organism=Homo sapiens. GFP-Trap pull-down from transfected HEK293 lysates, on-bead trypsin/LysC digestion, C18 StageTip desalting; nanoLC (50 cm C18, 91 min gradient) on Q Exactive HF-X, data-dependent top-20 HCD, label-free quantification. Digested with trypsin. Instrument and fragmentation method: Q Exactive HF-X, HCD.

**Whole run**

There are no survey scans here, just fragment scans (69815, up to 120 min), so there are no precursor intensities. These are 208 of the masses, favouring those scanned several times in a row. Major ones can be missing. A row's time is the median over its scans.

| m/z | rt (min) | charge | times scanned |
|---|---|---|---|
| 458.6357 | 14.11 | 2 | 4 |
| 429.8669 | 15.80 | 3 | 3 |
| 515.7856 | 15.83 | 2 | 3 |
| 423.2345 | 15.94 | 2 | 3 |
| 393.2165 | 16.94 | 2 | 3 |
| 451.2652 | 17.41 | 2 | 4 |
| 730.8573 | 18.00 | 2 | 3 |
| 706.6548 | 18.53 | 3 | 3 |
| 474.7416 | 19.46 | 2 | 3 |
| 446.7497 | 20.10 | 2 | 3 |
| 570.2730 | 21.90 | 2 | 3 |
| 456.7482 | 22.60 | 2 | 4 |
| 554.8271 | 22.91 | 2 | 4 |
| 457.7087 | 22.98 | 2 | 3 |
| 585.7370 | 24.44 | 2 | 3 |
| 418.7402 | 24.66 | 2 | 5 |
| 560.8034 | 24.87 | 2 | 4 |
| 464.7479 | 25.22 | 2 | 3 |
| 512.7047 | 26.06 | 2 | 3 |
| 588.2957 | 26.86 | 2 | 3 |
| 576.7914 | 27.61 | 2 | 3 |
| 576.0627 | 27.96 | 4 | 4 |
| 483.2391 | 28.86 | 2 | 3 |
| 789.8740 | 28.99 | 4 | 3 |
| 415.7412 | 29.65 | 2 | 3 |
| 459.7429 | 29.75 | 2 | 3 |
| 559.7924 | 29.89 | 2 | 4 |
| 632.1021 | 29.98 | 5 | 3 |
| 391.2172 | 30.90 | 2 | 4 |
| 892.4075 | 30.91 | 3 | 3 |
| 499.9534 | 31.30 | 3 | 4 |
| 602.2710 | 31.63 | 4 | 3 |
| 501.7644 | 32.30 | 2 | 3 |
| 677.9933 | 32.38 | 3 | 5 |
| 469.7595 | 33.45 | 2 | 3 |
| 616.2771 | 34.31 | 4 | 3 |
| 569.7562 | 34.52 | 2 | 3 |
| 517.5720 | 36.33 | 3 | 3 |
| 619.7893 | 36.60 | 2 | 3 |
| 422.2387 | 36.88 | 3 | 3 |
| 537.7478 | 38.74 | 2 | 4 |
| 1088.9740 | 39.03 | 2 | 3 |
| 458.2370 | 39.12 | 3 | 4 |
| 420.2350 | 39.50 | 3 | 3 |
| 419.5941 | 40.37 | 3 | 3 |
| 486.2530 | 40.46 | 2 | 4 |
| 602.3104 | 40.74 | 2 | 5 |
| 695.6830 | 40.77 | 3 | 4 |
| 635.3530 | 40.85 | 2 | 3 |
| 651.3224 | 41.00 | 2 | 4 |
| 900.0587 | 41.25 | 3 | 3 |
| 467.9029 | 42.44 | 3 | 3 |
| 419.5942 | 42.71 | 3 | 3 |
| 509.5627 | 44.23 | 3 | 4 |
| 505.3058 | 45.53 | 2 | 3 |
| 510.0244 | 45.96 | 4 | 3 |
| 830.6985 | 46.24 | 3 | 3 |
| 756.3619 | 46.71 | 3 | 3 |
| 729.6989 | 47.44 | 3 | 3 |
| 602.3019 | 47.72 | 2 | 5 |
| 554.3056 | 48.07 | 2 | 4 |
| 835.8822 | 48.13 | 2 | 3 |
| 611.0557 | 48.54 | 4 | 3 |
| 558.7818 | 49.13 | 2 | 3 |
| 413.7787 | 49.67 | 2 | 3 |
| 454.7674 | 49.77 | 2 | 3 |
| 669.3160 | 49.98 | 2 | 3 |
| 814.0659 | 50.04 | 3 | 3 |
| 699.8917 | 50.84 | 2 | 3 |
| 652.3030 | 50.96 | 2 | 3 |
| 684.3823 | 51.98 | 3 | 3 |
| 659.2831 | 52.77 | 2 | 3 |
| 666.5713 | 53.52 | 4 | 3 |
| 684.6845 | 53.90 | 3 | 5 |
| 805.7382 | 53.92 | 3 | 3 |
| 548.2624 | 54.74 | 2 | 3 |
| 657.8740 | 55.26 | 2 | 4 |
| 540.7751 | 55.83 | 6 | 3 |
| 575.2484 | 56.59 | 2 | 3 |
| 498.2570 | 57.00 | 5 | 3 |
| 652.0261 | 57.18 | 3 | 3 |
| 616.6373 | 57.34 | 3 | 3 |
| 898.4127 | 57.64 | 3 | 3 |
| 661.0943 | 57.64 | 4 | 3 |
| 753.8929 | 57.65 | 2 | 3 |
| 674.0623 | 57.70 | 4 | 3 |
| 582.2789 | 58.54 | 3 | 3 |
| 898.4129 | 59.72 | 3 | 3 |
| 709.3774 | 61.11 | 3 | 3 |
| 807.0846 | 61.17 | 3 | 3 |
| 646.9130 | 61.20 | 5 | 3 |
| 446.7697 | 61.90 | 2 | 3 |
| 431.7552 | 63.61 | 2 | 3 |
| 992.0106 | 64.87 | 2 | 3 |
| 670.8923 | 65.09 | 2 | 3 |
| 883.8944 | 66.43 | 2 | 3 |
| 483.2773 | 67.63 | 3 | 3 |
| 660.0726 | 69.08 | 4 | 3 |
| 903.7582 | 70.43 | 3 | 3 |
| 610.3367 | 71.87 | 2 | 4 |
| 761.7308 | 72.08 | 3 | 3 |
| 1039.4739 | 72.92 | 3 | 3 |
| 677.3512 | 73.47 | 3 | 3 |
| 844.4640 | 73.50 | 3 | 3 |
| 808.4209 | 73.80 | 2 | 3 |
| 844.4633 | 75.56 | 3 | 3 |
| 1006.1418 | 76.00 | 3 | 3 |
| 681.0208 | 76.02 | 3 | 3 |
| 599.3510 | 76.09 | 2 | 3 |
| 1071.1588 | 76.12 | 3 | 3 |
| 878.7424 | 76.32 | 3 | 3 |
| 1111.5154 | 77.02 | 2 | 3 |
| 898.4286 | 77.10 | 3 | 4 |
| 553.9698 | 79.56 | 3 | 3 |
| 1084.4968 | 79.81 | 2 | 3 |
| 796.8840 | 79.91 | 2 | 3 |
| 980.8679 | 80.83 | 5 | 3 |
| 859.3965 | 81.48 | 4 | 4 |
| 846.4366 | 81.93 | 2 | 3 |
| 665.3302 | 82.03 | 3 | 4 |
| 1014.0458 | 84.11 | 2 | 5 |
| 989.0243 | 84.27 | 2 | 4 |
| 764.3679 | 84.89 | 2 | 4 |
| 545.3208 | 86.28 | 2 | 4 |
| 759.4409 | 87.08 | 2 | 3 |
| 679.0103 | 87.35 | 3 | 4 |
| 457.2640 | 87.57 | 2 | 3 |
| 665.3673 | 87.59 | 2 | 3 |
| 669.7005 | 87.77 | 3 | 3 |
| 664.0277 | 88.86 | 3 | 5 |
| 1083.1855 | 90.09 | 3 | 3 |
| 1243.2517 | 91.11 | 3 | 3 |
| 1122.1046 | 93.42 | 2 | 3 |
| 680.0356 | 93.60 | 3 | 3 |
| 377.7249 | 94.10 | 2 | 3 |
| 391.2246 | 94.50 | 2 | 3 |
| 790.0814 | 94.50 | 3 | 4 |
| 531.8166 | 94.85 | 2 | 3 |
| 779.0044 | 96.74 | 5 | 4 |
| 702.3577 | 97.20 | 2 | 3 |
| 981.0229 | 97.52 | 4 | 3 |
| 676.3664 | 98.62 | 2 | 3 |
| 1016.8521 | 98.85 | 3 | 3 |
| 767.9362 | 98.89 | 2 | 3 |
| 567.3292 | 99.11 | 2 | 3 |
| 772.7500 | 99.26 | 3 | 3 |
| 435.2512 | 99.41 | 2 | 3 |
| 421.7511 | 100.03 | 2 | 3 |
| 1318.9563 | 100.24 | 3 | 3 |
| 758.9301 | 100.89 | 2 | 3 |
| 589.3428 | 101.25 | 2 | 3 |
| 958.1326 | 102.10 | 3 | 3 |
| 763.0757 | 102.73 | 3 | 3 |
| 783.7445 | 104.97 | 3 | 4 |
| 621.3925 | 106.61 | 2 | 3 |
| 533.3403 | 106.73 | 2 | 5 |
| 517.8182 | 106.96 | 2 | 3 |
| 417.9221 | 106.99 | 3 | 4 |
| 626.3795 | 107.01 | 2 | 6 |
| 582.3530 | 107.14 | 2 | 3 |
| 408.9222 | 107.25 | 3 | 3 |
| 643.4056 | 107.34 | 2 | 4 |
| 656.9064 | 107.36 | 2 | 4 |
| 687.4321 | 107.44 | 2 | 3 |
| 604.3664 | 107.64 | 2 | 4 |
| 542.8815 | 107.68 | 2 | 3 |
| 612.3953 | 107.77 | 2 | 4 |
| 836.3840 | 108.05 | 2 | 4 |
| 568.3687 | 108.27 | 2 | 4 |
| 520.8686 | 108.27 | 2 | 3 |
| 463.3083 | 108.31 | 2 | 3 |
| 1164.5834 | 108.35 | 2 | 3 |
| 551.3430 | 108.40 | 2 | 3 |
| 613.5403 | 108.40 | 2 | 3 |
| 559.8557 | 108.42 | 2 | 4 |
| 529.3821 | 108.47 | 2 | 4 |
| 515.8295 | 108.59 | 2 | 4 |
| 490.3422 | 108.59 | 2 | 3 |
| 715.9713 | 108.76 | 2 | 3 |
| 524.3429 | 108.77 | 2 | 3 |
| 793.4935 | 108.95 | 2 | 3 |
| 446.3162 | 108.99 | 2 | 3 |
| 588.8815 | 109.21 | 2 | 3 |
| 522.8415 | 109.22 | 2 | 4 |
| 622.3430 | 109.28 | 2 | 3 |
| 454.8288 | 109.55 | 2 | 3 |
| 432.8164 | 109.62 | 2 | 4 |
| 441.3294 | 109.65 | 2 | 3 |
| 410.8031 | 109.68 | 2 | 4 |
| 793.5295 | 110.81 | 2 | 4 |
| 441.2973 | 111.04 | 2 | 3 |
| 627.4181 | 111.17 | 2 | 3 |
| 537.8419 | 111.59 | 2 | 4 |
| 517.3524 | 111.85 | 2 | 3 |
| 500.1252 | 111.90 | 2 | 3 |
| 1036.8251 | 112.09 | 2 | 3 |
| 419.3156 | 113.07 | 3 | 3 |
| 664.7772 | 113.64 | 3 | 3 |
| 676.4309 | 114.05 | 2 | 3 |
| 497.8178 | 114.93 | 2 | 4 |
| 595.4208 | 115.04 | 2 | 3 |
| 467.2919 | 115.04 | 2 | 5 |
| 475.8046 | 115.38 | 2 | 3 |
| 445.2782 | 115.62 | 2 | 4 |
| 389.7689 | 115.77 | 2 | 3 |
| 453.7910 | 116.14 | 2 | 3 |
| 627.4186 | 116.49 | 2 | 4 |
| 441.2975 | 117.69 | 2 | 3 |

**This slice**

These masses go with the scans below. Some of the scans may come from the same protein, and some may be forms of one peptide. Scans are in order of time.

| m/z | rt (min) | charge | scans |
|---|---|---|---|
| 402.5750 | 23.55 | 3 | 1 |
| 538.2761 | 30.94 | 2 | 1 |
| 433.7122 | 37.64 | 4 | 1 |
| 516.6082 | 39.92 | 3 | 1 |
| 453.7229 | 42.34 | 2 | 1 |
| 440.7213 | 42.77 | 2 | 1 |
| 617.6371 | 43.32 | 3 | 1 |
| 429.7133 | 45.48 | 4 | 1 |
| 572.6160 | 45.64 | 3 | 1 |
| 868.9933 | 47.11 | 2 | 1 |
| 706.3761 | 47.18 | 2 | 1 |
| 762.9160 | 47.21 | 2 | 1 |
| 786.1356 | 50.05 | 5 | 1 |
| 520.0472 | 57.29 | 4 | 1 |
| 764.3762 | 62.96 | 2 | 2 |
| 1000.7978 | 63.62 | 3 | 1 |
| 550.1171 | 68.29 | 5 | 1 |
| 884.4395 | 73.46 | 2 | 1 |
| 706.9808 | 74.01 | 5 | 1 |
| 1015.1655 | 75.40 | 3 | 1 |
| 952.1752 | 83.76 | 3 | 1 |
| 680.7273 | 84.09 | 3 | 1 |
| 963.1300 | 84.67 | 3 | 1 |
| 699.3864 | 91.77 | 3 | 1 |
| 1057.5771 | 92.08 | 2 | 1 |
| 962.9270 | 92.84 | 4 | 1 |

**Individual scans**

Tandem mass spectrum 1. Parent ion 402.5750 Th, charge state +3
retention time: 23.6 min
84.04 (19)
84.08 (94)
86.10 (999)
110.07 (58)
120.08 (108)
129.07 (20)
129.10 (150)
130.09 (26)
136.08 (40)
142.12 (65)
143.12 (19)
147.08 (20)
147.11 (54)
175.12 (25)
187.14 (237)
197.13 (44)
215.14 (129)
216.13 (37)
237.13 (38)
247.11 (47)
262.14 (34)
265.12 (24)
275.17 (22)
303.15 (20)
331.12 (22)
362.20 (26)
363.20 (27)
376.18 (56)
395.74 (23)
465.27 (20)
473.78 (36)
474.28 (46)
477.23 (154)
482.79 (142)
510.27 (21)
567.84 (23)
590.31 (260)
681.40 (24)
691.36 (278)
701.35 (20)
Best match: AGIPTRVINHK [90%]
Explained peaks: imm. L/I 86.10, y1-18 129.10, y8^2 482.79, imm. K-17 84.08, imm. H 110.07, y1 147.11, y8-17^2 474.28, y8-18^2 473.78, y1-17 130.09, internal PTRVIN 681.40, y10^2 567.84, b2 129.07
Likely interfering peptide: ITITNDK (2+), giving b2 215.14, y2 262.14, y3 376.18, y4 477.23, y5 590.31, y6 691.36

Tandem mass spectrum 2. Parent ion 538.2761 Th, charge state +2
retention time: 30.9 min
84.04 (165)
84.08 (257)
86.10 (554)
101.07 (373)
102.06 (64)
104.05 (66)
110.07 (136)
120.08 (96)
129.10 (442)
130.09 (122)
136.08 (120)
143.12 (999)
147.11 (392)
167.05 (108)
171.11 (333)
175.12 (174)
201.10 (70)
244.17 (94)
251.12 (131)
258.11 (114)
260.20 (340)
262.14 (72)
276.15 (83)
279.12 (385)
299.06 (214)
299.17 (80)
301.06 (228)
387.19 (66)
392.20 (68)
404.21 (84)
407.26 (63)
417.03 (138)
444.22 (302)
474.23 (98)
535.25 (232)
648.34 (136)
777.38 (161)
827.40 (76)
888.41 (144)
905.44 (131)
Best match: AVQEIMQEK [99%]
Explained peaks: a2 143.12, imm. L/I 86.10, y1-18 129.10, y1 147.11, imm. Q 101.07, b2 171.11, y7-18^2 444.22, imm. K-17 84.08, y4 535.25, imm. E-18 84.04, y6 777.38, y7-17 888.41, y5 648.34, y7 905.44, y1-17 130.09, internal QE 258.11, y3 404.21, y2 276.15, b3 299.17, imm. M 104.05, y3-17 387.19, imm. E 102.06

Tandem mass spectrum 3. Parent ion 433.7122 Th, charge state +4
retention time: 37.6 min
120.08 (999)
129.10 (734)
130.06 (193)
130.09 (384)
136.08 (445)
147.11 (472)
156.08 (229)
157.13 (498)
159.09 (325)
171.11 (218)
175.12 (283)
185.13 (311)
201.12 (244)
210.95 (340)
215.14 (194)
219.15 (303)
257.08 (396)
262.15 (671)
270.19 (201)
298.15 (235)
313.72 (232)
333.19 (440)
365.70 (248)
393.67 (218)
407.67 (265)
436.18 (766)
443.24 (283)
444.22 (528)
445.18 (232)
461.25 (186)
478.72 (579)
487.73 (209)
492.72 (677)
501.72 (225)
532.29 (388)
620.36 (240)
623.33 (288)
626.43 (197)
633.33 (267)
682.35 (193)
Best match: EFM(ox)DRHGIPTAQWK [99%]
Explained peaks: imm. F 120.08, b7-18^2 436.18, y1-18 129.10, b8-18^2 492.72, y3-17 444.22, y1 147.11, y2 333.19, y4 532.29, y1-17 130.09, imm. W 159.09, y3-18 443.24, y5 633.33, b6-18^2 407.67, y6^2 365.70, b7^2 445.18, b8^2 501.72, internal GI 171.11, y3 461.25

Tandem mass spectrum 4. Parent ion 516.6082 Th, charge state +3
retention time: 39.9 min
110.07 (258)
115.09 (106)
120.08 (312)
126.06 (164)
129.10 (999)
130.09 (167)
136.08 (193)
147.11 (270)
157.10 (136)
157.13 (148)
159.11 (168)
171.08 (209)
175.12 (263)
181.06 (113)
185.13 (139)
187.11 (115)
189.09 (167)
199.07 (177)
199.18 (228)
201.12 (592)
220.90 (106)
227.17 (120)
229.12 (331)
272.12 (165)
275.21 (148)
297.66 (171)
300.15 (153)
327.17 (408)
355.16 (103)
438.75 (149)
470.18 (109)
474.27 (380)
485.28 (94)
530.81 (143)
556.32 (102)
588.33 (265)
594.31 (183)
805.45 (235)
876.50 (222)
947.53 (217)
Best match: ESGVDIAAGNM(ox)LVKK [99%]
Explained peaks: y1-18 129.10, y9^2 474.27, y1 147.11, y11^2 588.33, y7 805.45, y8 876.50, y9 947.53, b2-18 199.07, y1-17 130.09, a2 189.09, internal GVD 272.12, internal DIA 300.15, y8^2 438.75, y2 275.21, y10^2 530.81, b5-18 470.18, b4-18 355.16, y11-64^2 556.32

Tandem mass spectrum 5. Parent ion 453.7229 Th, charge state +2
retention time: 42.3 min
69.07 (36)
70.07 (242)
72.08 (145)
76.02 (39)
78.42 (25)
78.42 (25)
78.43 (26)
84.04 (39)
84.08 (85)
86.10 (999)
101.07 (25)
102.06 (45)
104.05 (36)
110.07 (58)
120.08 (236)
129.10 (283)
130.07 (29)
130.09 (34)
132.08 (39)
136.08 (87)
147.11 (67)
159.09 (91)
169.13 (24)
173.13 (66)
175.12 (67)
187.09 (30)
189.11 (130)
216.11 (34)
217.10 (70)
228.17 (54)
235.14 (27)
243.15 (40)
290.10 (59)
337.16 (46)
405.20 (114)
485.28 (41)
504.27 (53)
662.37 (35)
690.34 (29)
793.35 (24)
Best match: ICWVKEE [95%]
Explained peaks: imm. L/I 86.10, imm. V 72.08, a2 189.11, y3 405.20, imm. W 159.09, imm. K-17 84.08, b2 217.10, internal CW 290.10, internal VK 228.17, y4 504.27, y5-17^2 337.16, imm. E 102.06, imm. E-18 84.04, y5 690.34, y6 793.35

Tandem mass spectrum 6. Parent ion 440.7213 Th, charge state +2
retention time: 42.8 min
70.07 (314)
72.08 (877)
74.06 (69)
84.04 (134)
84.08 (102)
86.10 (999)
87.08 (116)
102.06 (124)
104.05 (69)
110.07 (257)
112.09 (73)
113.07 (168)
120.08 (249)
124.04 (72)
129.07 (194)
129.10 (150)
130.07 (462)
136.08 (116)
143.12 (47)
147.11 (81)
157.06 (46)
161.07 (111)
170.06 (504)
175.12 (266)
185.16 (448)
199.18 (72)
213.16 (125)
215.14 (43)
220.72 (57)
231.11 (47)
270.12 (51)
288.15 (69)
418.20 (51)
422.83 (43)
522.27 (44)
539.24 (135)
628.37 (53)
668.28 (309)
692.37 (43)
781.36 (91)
Best match: VLEFNCR [98%]
Explained peaks: imm. L/I 86.10, imm. V 72.08, a2 185.16, y5 668.28, y1 175.12, imm. F 120.08, y4 539.24, imm. E-18 84.04, b2 213.16, imm. E 102.06, y6 781.36, imm. R-17 112.09, y4^2 270.12

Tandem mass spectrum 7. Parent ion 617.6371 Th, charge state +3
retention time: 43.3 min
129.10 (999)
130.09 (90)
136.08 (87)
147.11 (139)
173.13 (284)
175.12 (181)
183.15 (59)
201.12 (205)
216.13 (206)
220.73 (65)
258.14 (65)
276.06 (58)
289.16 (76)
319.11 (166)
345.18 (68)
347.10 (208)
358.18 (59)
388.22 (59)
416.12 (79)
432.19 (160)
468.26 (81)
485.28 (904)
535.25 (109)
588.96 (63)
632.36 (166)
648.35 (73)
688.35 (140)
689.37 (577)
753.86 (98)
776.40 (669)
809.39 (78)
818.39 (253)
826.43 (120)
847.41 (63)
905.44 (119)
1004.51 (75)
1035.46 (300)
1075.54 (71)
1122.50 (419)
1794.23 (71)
Against scan 2, this peptide measures about 775.35 Da heavier. Recurring here: scan 2's y1, y4, y5 and y7.
Best match: SKEEACKAVQEIMQEK [99%]
Explained peaks: y1-18 129.10, y14^2 818.39, b2 216.13, y1 147.11, y7 905.44, y4 535.25, y13^2 753.86, y1-17 130.09, y14-18^2 809.39, y8 1004.51, y5 648.35, y9 1075.54, b3 345.18, y2-18 258.14, b8 847.41

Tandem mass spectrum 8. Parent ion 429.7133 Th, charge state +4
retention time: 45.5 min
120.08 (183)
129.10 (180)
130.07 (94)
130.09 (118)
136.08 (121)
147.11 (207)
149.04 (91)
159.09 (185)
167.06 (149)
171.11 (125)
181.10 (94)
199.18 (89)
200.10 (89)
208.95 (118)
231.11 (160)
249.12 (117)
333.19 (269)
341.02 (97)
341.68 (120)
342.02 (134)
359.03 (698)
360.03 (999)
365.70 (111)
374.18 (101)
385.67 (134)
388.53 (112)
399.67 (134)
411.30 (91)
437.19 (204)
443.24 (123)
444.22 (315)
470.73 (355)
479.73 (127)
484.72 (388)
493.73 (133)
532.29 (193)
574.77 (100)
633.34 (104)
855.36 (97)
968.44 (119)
Compared with scan 3, this peptide measures about 16.00 Da lighter. Shared peaks include that scan's y1, y2, y4, y5 and y6^2. Shifted by that mass, divided by the ion's charge: scan 3's b7^2 to 437.19, b8^2 to 493.73.
Best match: EFMDRHGIPTAQWK [90%]
Explained peaks: b8-18^2 484.72, y3-17 444.22, y2 333.19, y1 147.11, b7^2 437.19, y4 532.29, imm. W 159.09, imm. F 120.08, y1-18 129.10, b6-18^2 399.67, b8^2 493.73, y3-18 443.24, b8-18 968.44, y1-17 130.09, a2 249.12, y6^2 365.70, y5 633.34, b7-18 855.36

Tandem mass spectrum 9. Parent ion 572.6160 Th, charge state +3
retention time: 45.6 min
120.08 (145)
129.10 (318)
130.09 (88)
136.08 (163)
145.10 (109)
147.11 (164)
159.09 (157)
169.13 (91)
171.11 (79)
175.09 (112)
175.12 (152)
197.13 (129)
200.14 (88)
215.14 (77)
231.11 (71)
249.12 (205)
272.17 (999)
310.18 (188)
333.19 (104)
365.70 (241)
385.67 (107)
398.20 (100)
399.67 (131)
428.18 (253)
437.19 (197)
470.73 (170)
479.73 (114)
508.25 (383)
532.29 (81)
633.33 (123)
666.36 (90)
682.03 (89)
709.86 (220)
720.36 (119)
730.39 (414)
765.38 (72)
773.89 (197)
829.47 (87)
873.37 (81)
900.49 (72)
Same neutral mass as scan 8, in a different charge state and at about the same time. Recurring here: that scan's b7^2, y1, y2, y4, y5 and y6^2.
Best match: EFMDRHGIPTAQWK [99%]
Explained peaks: y6 730.39, y1-18 129.10, b7-18^2 428.18, y6^2 365.70, a2 249.12, b7^2 437.19, y1 147.11, imm. W 159.09, imm. F 120.08, b6-18^2 399.67, y5 633.33, y12^2 720.36, y2 333.19, internal PTAQ 398.20, y1-17 130.09, y4 532.29, b7 873.37, y8 900.49

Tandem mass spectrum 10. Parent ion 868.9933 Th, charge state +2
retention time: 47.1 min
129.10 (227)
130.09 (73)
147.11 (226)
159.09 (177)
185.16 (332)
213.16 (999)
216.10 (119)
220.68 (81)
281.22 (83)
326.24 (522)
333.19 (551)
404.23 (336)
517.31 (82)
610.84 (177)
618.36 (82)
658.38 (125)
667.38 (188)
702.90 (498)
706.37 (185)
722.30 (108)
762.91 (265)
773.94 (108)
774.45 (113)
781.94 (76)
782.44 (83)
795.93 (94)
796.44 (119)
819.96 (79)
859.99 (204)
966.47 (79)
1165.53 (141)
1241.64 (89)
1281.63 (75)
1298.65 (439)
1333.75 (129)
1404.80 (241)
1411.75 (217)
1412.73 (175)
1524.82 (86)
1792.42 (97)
Best match: VLIIGSGGREHTLAWK [99%]
Explained peaks: b2 213.16, y2 333.19, b3 326.24, b14^2 702.90, y12 1298.65, y3 404.23, a2 185.16, y14^2 762.91, b14 1404.80, y1-18 129.10, y1 147.11, y13 1411.75, precursor-18^2 859.99, b13^2 667.38, y13^2 706.37, b12^2 610.84, imm. W 159.09, b13 1333.75, b13-18^2 658.38, b15^2 13C 796.44, b15^2 795.93, y11 1241.64, y14 1524.82, y4 517.31, y5 618.36, y12-17 1281.63, y1-17 130.09

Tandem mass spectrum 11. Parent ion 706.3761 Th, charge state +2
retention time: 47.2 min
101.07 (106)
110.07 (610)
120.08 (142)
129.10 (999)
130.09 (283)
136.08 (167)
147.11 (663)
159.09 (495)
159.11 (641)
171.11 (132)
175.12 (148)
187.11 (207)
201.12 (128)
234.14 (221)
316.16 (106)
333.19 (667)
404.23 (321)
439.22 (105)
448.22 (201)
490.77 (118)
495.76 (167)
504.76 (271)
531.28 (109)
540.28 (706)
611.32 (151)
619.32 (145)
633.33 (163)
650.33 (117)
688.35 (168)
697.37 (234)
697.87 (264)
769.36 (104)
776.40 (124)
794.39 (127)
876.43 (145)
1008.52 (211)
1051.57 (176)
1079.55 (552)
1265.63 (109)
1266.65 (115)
Against scan 10, this peptide measures about 325.23 Da lighter. Shared peaks include scan 10's y1, y2 and y3. Shifted by that mass, divided by the ion's charge: scan 10's b12^2 to 448.22 (b9^2 here), b13 to 1008.52 (b10 here), b13^2 to 504.76 (b10^2 here), b14 to 1079.55 (b11 here), b14^2 to 540.28 (b11^2 here).
Best match: IGSGGREHTLAWK [99%]
Explained peaks: y1-18 129.10, b11^2 540.28, y2 333.19, y1 147.11, imm. H 110.07, b11 1079.55, imm. W 159.09, y3 404.23, y1-17 130.09, b10^2 504.76, precursor-18^2 13C 697.87, precursor-18^2 697.37, b10 1008.52, b9^2 448.22, b10-18^2 495.76, b12^2 633.33, b2 171.11, b8 794.39, b11-18^2 531.28, b12 1265.63, y2-17 316.16, b9-18^2 439.22

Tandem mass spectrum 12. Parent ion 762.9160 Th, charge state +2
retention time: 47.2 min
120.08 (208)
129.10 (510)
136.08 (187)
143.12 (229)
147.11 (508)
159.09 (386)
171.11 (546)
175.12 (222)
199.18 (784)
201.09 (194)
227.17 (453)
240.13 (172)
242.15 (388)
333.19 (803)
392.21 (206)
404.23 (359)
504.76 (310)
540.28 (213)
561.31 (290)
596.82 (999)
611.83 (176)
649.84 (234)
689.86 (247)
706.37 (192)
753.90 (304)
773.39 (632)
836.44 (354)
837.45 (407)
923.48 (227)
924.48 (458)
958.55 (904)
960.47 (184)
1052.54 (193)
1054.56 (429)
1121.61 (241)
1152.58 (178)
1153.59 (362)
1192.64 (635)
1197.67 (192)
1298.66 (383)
Against scan 11, the neutral mass is about 113.08 Da heavier. Recurring here: scan 11's y1, y2 and y3. Moved by the same mass, divided by the ion's charge: that scan's b9^2 to 504.76 (b10^2 here), b10 to 1121.61 (b11 here), b10^2 to 561.31 (b11^2 here), b11 to 1192.64 (b12 here), b11^2 to 596.82 (b12^2 here).
Best match: IIGSGGREHTLAWK [90%]
Explained peaks: b12^2 596.82, y2 333.19, a2 199.18, b12 1192.64, internal IG 171.11, y1-18 129.10, y1 147.11, b2 227.17, imm. W 159.09, y12 1298.66, y3 404.23, b10^2 504.76, precursor-18^2 753.90, b11^2 561.31, b13^2 689.86, b11 1121.61, y12^2 649.84, internal IG-28 143.12, y13^2 706.37

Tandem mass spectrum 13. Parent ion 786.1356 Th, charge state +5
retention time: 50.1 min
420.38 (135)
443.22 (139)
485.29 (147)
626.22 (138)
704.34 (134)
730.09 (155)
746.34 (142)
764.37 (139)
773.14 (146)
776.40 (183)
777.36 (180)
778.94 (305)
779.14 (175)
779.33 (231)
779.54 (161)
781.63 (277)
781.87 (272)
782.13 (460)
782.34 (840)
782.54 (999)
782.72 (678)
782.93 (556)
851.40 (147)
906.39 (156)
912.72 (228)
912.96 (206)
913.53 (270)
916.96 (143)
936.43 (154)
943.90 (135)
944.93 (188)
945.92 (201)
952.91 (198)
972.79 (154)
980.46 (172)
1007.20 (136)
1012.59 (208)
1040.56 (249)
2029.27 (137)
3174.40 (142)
Best match: FGRDLNYCFSGMSDHRYGDGGSTFQSTTGHCVHMR [35%]
Explained peaks: precursor-18^5 782.54, y6 782.34, precursor-17^5 782.72, b21^3 779.33, y3 443.22, b16^2 943.90

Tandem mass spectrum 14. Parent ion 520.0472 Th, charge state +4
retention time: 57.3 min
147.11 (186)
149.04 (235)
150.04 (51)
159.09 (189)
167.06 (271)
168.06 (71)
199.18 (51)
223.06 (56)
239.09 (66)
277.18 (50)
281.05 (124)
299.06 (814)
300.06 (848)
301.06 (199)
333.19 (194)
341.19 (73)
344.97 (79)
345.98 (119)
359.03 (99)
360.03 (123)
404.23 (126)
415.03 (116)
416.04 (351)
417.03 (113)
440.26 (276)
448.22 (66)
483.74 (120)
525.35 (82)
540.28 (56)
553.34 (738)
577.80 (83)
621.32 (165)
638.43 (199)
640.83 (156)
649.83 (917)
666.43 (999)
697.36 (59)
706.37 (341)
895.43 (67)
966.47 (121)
Relative to scan 10, the neutral mass is about 340.19 Da heavier. Recurring here: scan 10's y1, y2, y3 and y13^2. Moved by the same mass: that scan's b2 to 553.34 (b5 here), b3 to 666.43 (b6 here).
Best match: (ac)-AARVLIIGSGGREHTLAWK [99%]
Explained peaks: b6 666.43, y12^2 649.83, b5 553.34, y13^2 706.37, b4 440.26, a6 638.43, y2 333.19, imm. W 159.09, y1 147.11, y11^2 621.32, y12-18^2 640.83, y3 404.23, y10^2 577.80, a5 525.35, b3 341.19, b5^2 277.18

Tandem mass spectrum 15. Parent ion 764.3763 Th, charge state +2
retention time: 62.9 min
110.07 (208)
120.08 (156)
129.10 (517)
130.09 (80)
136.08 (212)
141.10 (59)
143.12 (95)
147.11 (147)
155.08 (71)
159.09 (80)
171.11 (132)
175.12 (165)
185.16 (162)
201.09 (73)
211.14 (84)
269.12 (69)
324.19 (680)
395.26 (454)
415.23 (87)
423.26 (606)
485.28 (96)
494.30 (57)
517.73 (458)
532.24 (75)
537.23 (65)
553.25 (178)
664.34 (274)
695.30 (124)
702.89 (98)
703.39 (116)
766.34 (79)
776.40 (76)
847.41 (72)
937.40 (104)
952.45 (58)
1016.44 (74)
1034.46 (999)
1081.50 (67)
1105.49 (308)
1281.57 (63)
Best match: (pyro)-QVLVAPGNAGTACSEK [99%]
Explained peaks: y11 1034.46, b3 324.19, b4 423.26, y1-18 129.10, y11^2 517.73, a4 395.26, y12 1105.49, y12^2 553.25, y1 147.11, internal VA 171.11, y7 695.30, y10 937.40, internal VA-28 143.12, y1-17 130.09, y8 766.34, y11-18 1016.44, internal PG 155.08, internal PGN 269.12, y5 537.23, b5 494.30

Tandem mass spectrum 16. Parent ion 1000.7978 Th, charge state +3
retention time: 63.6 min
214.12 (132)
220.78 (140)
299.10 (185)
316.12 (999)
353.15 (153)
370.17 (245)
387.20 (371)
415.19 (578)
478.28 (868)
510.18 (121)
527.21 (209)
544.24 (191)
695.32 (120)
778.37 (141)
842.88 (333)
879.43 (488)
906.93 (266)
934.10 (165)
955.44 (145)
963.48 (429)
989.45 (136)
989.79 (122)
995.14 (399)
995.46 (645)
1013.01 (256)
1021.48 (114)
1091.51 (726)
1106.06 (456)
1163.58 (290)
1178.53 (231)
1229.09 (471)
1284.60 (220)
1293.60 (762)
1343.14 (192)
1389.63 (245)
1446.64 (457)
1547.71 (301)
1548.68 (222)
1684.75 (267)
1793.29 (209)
Best match: SNNVEMDWVLKHTGPNSPDTANDGFVR [99%]
Explained peaks: b3 316.12, y4 478.28, y23^2 1293.60, y10 1091.51, b18-17^2 995.46, b4 415.19, y8 879.43, y22^2 1229.09, y14 1446.64, y20^2 1106.06, y18^2 963.48, precursor-17^3 995.14, a4 387.20, y16^2 842.88, y15 1547.71, y21^2 1163.58, y16 1684.75, y17^2 906.93, y19^2 1013.01, y13 1389.63, internal TGPN 370.17, y11 1178.53, y23-18^2 1284.60, b5-17 527.21, y24^2 1343.14, b5 544.24, b3-17 299.10, b17^2 955.44, y7 778.37, internal NV 214.12, y13^2 695.32

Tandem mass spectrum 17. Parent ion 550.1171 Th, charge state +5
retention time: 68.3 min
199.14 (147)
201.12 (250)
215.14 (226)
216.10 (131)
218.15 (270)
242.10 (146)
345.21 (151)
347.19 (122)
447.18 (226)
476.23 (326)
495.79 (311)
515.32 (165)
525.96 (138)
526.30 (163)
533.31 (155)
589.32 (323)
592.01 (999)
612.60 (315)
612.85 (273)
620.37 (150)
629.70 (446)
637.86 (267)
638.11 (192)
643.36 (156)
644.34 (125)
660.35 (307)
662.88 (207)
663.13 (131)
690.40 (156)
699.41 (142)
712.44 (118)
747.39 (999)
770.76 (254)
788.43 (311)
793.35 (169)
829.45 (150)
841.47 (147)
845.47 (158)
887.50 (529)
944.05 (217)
Best match: VVTHGGRVLAVTAIRENLISALEEAK [90%]
Explained peaks: b17^3 592.01, y7 747.39, b17^2 887.50, b18^3 629.70, y4 476.23, y5 589.32, b10^2 495.79, y6 660.35, y2 218.15, y22^3 770.76, y2-17 201.12, b18^2 944.05, y15^2 829.45, b2 199.14, y3 347.19

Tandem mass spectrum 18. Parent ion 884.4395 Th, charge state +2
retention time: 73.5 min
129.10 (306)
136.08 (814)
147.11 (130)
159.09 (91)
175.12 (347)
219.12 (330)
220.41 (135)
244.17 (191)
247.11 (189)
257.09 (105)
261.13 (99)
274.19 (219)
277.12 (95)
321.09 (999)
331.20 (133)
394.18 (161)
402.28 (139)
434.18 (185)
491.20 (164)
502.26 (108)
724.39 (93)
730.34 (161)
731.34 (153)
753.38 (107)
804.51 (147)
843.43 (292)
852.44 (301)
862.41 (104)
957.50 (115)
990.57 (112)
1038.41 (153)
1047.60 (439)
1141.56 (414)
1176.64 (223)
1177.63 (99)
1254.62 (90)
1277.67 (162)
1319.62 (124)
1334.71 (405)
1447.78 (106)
Best match: (ac)-MM(ox)LGTEGGEGFVVKVR [55%]; else (ac)-M(ox)MLGTEGGEGFVVKVR [40%]
The doubt is over which residue is modified.
Explained peaks, assuming the first: b2 321.09, y10 1047.60, y13 1334.71, y1 175.12, precursor-64^2 852.44, y11 1176.64, y2 274.19, b3 434.18, b4 491.20, y12 1277.67, y7 804.51, y3 402.28, y9 990.57, y14 1447.78, b2-64 257.09, internal M(ox)L 261.13, y14^2 724.39

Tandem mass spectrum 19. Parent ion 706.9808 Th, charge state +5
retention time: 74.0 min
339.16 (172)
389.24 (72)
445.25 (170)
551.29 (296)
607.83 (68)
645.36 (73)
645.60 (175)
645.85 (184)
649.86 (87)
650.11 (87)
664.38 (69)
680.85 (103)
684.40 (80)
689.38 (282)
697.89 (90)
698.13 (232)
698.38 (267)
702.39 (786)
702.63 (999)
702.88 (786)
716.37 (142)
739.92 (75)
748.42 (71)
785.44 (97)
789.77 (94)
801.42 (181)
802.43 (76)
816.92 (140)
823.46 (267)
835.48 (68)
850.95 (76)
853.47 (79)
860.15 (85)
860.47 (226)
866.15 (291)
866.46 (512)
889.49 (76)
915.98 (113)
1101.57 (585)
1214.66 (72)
Best match: DQKLPHLERITEGDVVVGIASSGLHSNGFSLVR [60%]
Explained peaks: y16^2 801.42, y14^2 716.37, b14^2 816.92, b16^2 915.98, y13^2 680.85, y17^2 850.95

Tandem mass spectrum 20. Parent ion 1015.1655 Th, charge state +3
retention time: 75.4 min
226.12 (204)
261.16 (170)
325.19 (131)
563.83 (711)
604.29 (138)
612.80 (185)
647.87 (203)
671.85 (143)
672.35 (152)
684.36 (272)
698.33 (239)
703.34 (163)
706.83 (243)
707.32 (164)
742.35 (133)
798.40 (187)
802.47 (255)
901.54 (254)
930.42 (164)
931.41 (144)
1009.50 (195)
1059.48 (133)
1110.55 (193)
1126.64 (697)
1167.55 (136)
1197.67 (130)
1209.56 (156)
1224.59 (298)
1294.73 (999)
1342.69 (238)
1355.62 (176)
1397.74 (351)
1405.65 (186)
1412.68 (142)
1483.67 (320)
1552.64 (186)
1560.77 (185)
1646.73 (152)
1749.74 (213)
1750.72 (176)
Best match: RLLEGDGGPNTGGMGAYCPAPQVSNDLLLK [99%]
Explained peaks: y12 1294.73, y10^2 563.83, y10 1126.64, y13 1397.74, b16 1483.67, b13 1224.59, b6 684.36, y7 802.47, y8 901.54, b15^2 706.83, b15-17^2 698.33, b18 1749.74, internal PQ 226.12, y12^2 647.87, b10 1009.50, b11 1110.55, b8 798.40, y14 1560.77, b13^2 612.80, b14 1355.62, b17 1646.73, b15 1412.68, b13-17^2 604.29, b12 1167.55, b16^2 742.35, internal PQV 325.19, y11 1197.67

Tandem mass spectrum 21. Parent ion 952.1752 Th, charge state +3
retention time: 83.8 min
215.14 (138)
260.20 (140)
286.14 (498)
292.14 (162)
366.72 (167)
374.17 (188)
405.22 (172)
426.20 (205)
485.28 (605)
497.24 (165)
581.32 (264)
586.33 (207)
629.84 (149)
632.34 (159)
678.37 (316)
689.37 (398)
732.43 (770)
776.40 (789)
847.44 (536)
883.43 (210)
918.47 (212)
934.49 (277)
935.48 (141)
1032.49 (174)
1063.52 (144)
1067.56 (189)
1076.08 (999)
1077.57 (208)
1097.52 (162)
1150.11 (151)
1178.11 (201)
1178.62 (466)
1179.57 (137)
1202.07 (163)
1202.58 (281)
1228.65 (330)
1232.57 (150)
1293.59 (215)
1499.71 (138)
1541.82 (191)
Best match: GVEITGFPEAQALGLEVFHAGTALKNGK [60%]
Explained peaks: y21^2 1076.08, b3 286.14, y23^2 13C 1178.62, y24^2 1228.65, internal PEAQ 426.20, y23^2 1178.11, y15 1541.82, y21-17^2 1067.56, internal FPE 374.17, internal PEAQA 497.24

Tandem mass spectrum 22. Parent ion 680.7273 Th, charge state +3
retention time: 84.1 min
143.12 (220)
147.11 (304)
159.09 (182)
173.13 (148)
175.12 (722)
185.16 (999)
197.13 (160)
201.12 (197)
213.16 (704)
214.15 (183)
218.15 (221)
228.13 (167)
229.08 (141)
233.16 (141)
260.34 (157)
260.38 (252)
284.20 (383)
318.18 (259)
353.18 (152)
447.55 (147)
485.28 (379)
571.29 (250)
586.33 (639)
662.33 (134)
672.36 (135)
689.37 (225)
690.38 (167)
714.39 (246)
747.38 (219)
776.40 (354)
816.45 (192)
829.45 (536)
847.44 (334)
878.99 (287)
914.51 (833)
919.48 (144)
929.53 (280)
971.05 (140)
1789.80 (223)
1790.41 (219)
Relative to scan 17, this peptide measures about 706.39 Da lighter. The peaks in common include that scan's y2, y7 and y15^2.
Best match: VLAVTAIRENLISALEEAK [90%]
Explained peaks: a2 185.16, y17^2 914.51, b2 213.16, y16^3 586.33, y15^2 829.45, b3 284.20, y1 147.11, y16^2 878.99, y2 218.15, y7 747.38, y2-17 201.12, internal NL 228.13, y18^2 971.05

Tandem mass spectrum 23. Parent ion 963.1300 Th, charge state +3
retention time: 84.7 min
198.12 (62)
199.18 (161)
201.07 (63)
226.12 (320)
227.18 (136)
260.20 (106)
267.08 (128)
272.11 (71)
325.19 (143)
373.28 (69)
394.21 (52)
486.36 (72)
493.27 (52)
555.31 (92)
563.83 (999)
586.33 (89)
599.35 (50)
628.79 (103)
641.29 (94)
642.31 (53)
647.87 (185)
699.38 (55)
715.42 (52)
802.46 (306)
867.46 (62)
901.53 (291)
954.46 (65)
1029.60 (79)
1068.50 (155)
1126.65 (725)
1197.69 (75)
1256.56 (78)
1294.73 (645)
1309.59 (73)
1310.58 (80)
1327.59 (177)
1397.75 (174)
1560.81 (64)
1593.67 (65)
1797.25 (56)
Against scan 20, the neutral mass is about 156.11 Da lighter. The peaks in common include that scan's y7, y8, y10, y10^2, y11, y12, y12^2 and y13. Moved by the same mass: scan 20's b8 to 642.31 (b7 here), b11 to 954.46 (b10 here), b13 to 1068.50 (b12 here), b15 to 1256.56 (b14 here), b16 to 1327.59 (b15 here).
Best match: LLEGDGGPNTGGMGAYCPAPQVSNDLLLK [90%]
Explained peaks: y10^2 563.83, y10 1126.65, y12 1294.73, internal PQ 226.12, y7 802.46, y8 901.53, y12^2 647.87, b15 1327.59, y13 1397.75, a2 199.18, b12 1068.50, internal PQV 325.19, b2 227.18, internal YC 267.08, y2 260.20, y10-17^2 555.31, b15-17 1310.58, y9 1029.60, b14 1256.56, y11 1197.69, b15-18 1309.59, y4 486.36, internal CPA 272.11, y3 373.28, b17 1593.67, b10 954.46, y14 1560.81, internal CP 201.07, internal PQ-28 198.12, y13^2 699.38, b7 642.31, internal PAPQ 394.21, internal PAPQV 493.27, y11^2 599.35

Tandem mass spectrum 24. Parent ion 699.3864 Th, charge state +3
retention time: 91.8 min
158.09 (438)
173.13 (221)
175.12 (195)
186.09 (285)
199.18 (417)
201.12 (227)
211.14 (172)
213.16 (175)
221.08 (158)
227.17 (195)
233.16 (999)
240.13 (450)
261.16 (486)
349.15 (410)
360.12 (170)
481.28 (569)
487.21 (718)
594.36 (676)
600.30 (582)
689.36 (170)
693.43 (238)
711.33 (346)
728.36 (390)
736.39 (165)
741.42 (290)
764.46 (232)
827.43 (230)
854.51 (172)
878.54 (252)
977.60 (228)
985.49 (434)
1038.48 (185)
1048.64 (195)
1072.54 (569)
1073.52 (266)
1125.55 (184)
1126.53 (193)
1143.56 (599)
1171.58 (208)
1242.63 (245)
Best match: IFPAALQLVASGTVQLGEN(-nh3)GK [70%]
Explained peaks: a2 233.16, y5 487.21, internal PAALQL 594.36, y12 1143.56, y6 600.30, internal PAALQ 481.28, y11 1072.54, b2 261.16, internal PAA 240.13, y10 985.49, y7 728.36, y7-17 711.33, b7 741.42, y13 1242.63, y8 827.43, internal TV 201.12, internal TV-28 173.13, y12-17 1126.53, y12-18 1125.55, internal LV 213.16, b8 854.51

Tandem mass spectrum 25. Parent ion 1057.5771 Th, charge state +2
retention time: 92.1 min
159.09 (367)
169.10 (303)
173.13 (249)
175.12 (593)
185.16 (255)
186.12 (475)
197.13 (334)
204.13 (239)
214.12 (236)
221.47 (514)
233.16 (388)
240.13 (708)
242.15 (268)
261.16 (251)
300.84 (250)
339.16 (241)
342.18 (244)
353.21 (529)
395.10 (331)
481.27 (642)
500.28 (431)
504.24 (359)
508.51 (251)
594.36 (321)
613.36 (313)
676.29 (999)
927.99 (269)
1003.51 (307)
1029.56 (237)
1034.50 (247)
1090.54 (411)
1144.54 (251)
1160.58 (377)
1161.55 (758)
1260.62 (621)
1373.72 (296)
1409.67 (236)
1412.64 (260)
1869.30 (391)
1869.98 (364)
Best match: IFPAALQLVASGTVQ(deam)LGENGK [90%]
Explained peaks: y12 1161.55, internal PAA 240.13, internal PAALQ 481.27, y13 1260.62, internal PAAL 353.21, y2-18 186.12, b5 500.28, y11 1090.54, a2 233.16, y5 504.24, internal PAALQL 594.36, b6 613.36, y10 1003.51, y14 1373.72, y12-17 1144.54, b2 261.16, y2 204.13

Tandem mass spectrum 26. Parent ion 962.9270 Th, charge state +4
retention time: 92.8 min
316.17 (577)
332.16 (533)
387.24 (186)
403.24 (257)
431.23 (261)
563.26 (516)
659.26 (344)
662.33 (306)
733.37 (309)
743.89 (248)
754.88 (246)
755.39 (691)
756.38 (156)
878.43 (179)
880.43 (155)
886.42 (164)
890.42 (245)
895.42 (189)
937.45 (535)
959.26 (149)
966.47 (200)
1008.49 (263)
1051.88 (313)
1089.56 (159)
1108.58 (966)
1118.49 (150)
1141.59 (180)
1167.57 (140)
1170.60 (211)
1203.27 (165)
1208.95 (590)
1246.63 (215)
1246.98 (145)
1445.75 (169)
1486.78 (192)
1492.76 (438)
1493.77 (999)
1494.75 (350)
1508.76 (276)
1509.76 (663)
Best match: ACGKAGCALLGGETAEMPDMYPPGEYDLAGFAVGAMER [60%]
Explained peaks: y9 937.45, y5 563.26, y7 733.37, y6 662.33, y10 1008.49, y17^2 890.42, y8 880.43

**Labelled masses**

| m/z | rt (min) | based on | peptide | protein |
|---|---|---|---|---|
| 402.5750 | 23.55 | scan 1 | AGIPTRVINHK | GART |
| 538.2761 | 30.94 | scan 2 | AVQEIMQEK | GART |
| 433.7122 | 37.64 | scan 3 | EFM(ox)DRHGIPTAQWK | GART |
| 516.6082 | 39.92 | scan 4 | ESGVDIAAGNM(ox)LVKK | GART |
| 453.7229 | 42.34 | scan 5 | ICWVKEE | GART |
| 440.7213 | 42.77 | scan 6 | VLEFNCR | GART |
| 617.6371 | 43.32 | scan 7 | SKEEACKAVQEIMQEK | GART |
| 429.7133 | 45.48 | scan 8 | EFMDRHGIPTAQWK | GART |
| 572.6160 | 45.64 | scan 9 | EFMDRHGIPTAQWK | GART |
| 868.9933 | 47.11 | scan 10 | VLIIGSGGREHTLAWK | GART |
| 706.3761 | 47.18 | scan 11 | IGSGGREHTLAWK | GART |
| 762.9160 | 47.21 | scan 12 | IIGSGGREHTLAWK | GART |
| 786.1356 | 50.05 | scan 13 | FGRDLNYCFSGMSDHRYGDGGSTFQSTTGHCVHMR (only a guess) | HNRNPH1, if the peptide is right |
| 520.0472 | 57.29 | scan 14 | (ac)-AARVLIIGSGGREHTLAWK | GART |
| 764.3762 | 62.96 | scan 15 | (pyro)-QVLVAPGNAGTACSEK | GART |
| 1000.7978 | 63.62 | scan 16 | SNNVEMDWVLKHTGPNSPDTANDGFVR | HNRNPH1 |
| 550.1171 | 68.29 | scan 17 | VVTHGGRVLAVTAIRENLISALEEAK | GART |
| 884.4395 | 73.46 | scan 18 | (ac)-MM(ox)LGTEGGEGFVVKVR (site uncertain) | HNRNPH1 |
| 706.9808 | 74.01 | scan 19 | DQKLPHLERITEGDVVVGIASSGLHSNGFSLVR (uncertain) | GART, if the peptide is right |
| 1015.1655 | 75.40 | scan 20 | RLLEGDGGPNTGGMGAYCPAPQVSNDLLLK | GART |
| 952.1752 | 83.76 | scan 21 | GVEITGFPEAQALGLEVFHAGTALKNGK (uncertain) | GART, if the peptide is right |
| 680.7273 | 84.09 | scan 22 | VLAVTAIRENLISALEEAK | GART |
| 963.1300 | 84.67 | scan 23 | LLEGDGGPNTGGMGAYCPAPQVSNDLLLK | GART |
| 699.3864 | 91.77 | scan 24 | IFPAALQLVASGTVQLGEN(-nh3)GK (uncertain) | GART, if the peptide is right |
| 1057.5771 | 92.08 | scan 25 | IFPAALQLVASGTVQ(deam)LGENGK | GART |
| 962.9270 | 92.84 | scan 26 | ACGKAGCALLGGETAEMPDMYPPGEYDLAGFAVGAMER (uncertain) | GART, if the peptide is right |

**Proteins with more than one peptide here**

- Scans 1, 2, 3, 4, 5, 6, 7, 8, 9, 10, 11, 12, 14, 15, 17, 20, 22, 23 and 25: 17 peptides of Trifunctional purine biosynthetic protein adenosine-3 (GART, P22102). These scans cover residues 2-20, 29-44, 112-125, 163-178, 220-249, 286-292, 379-404, 439-453, 856-866 and 983-1010 of its 1010 residues. Scans 19, 21, 24 and 26 may belong here too.
- Scans 16 and 18: 2 peptides of Heterogeneous nuclear ribonucleoprotein H (HNRNPH1, P31943). These scans cover residues 1-16 and 88-114 of its 449 residues. Scan 13 may belong here too.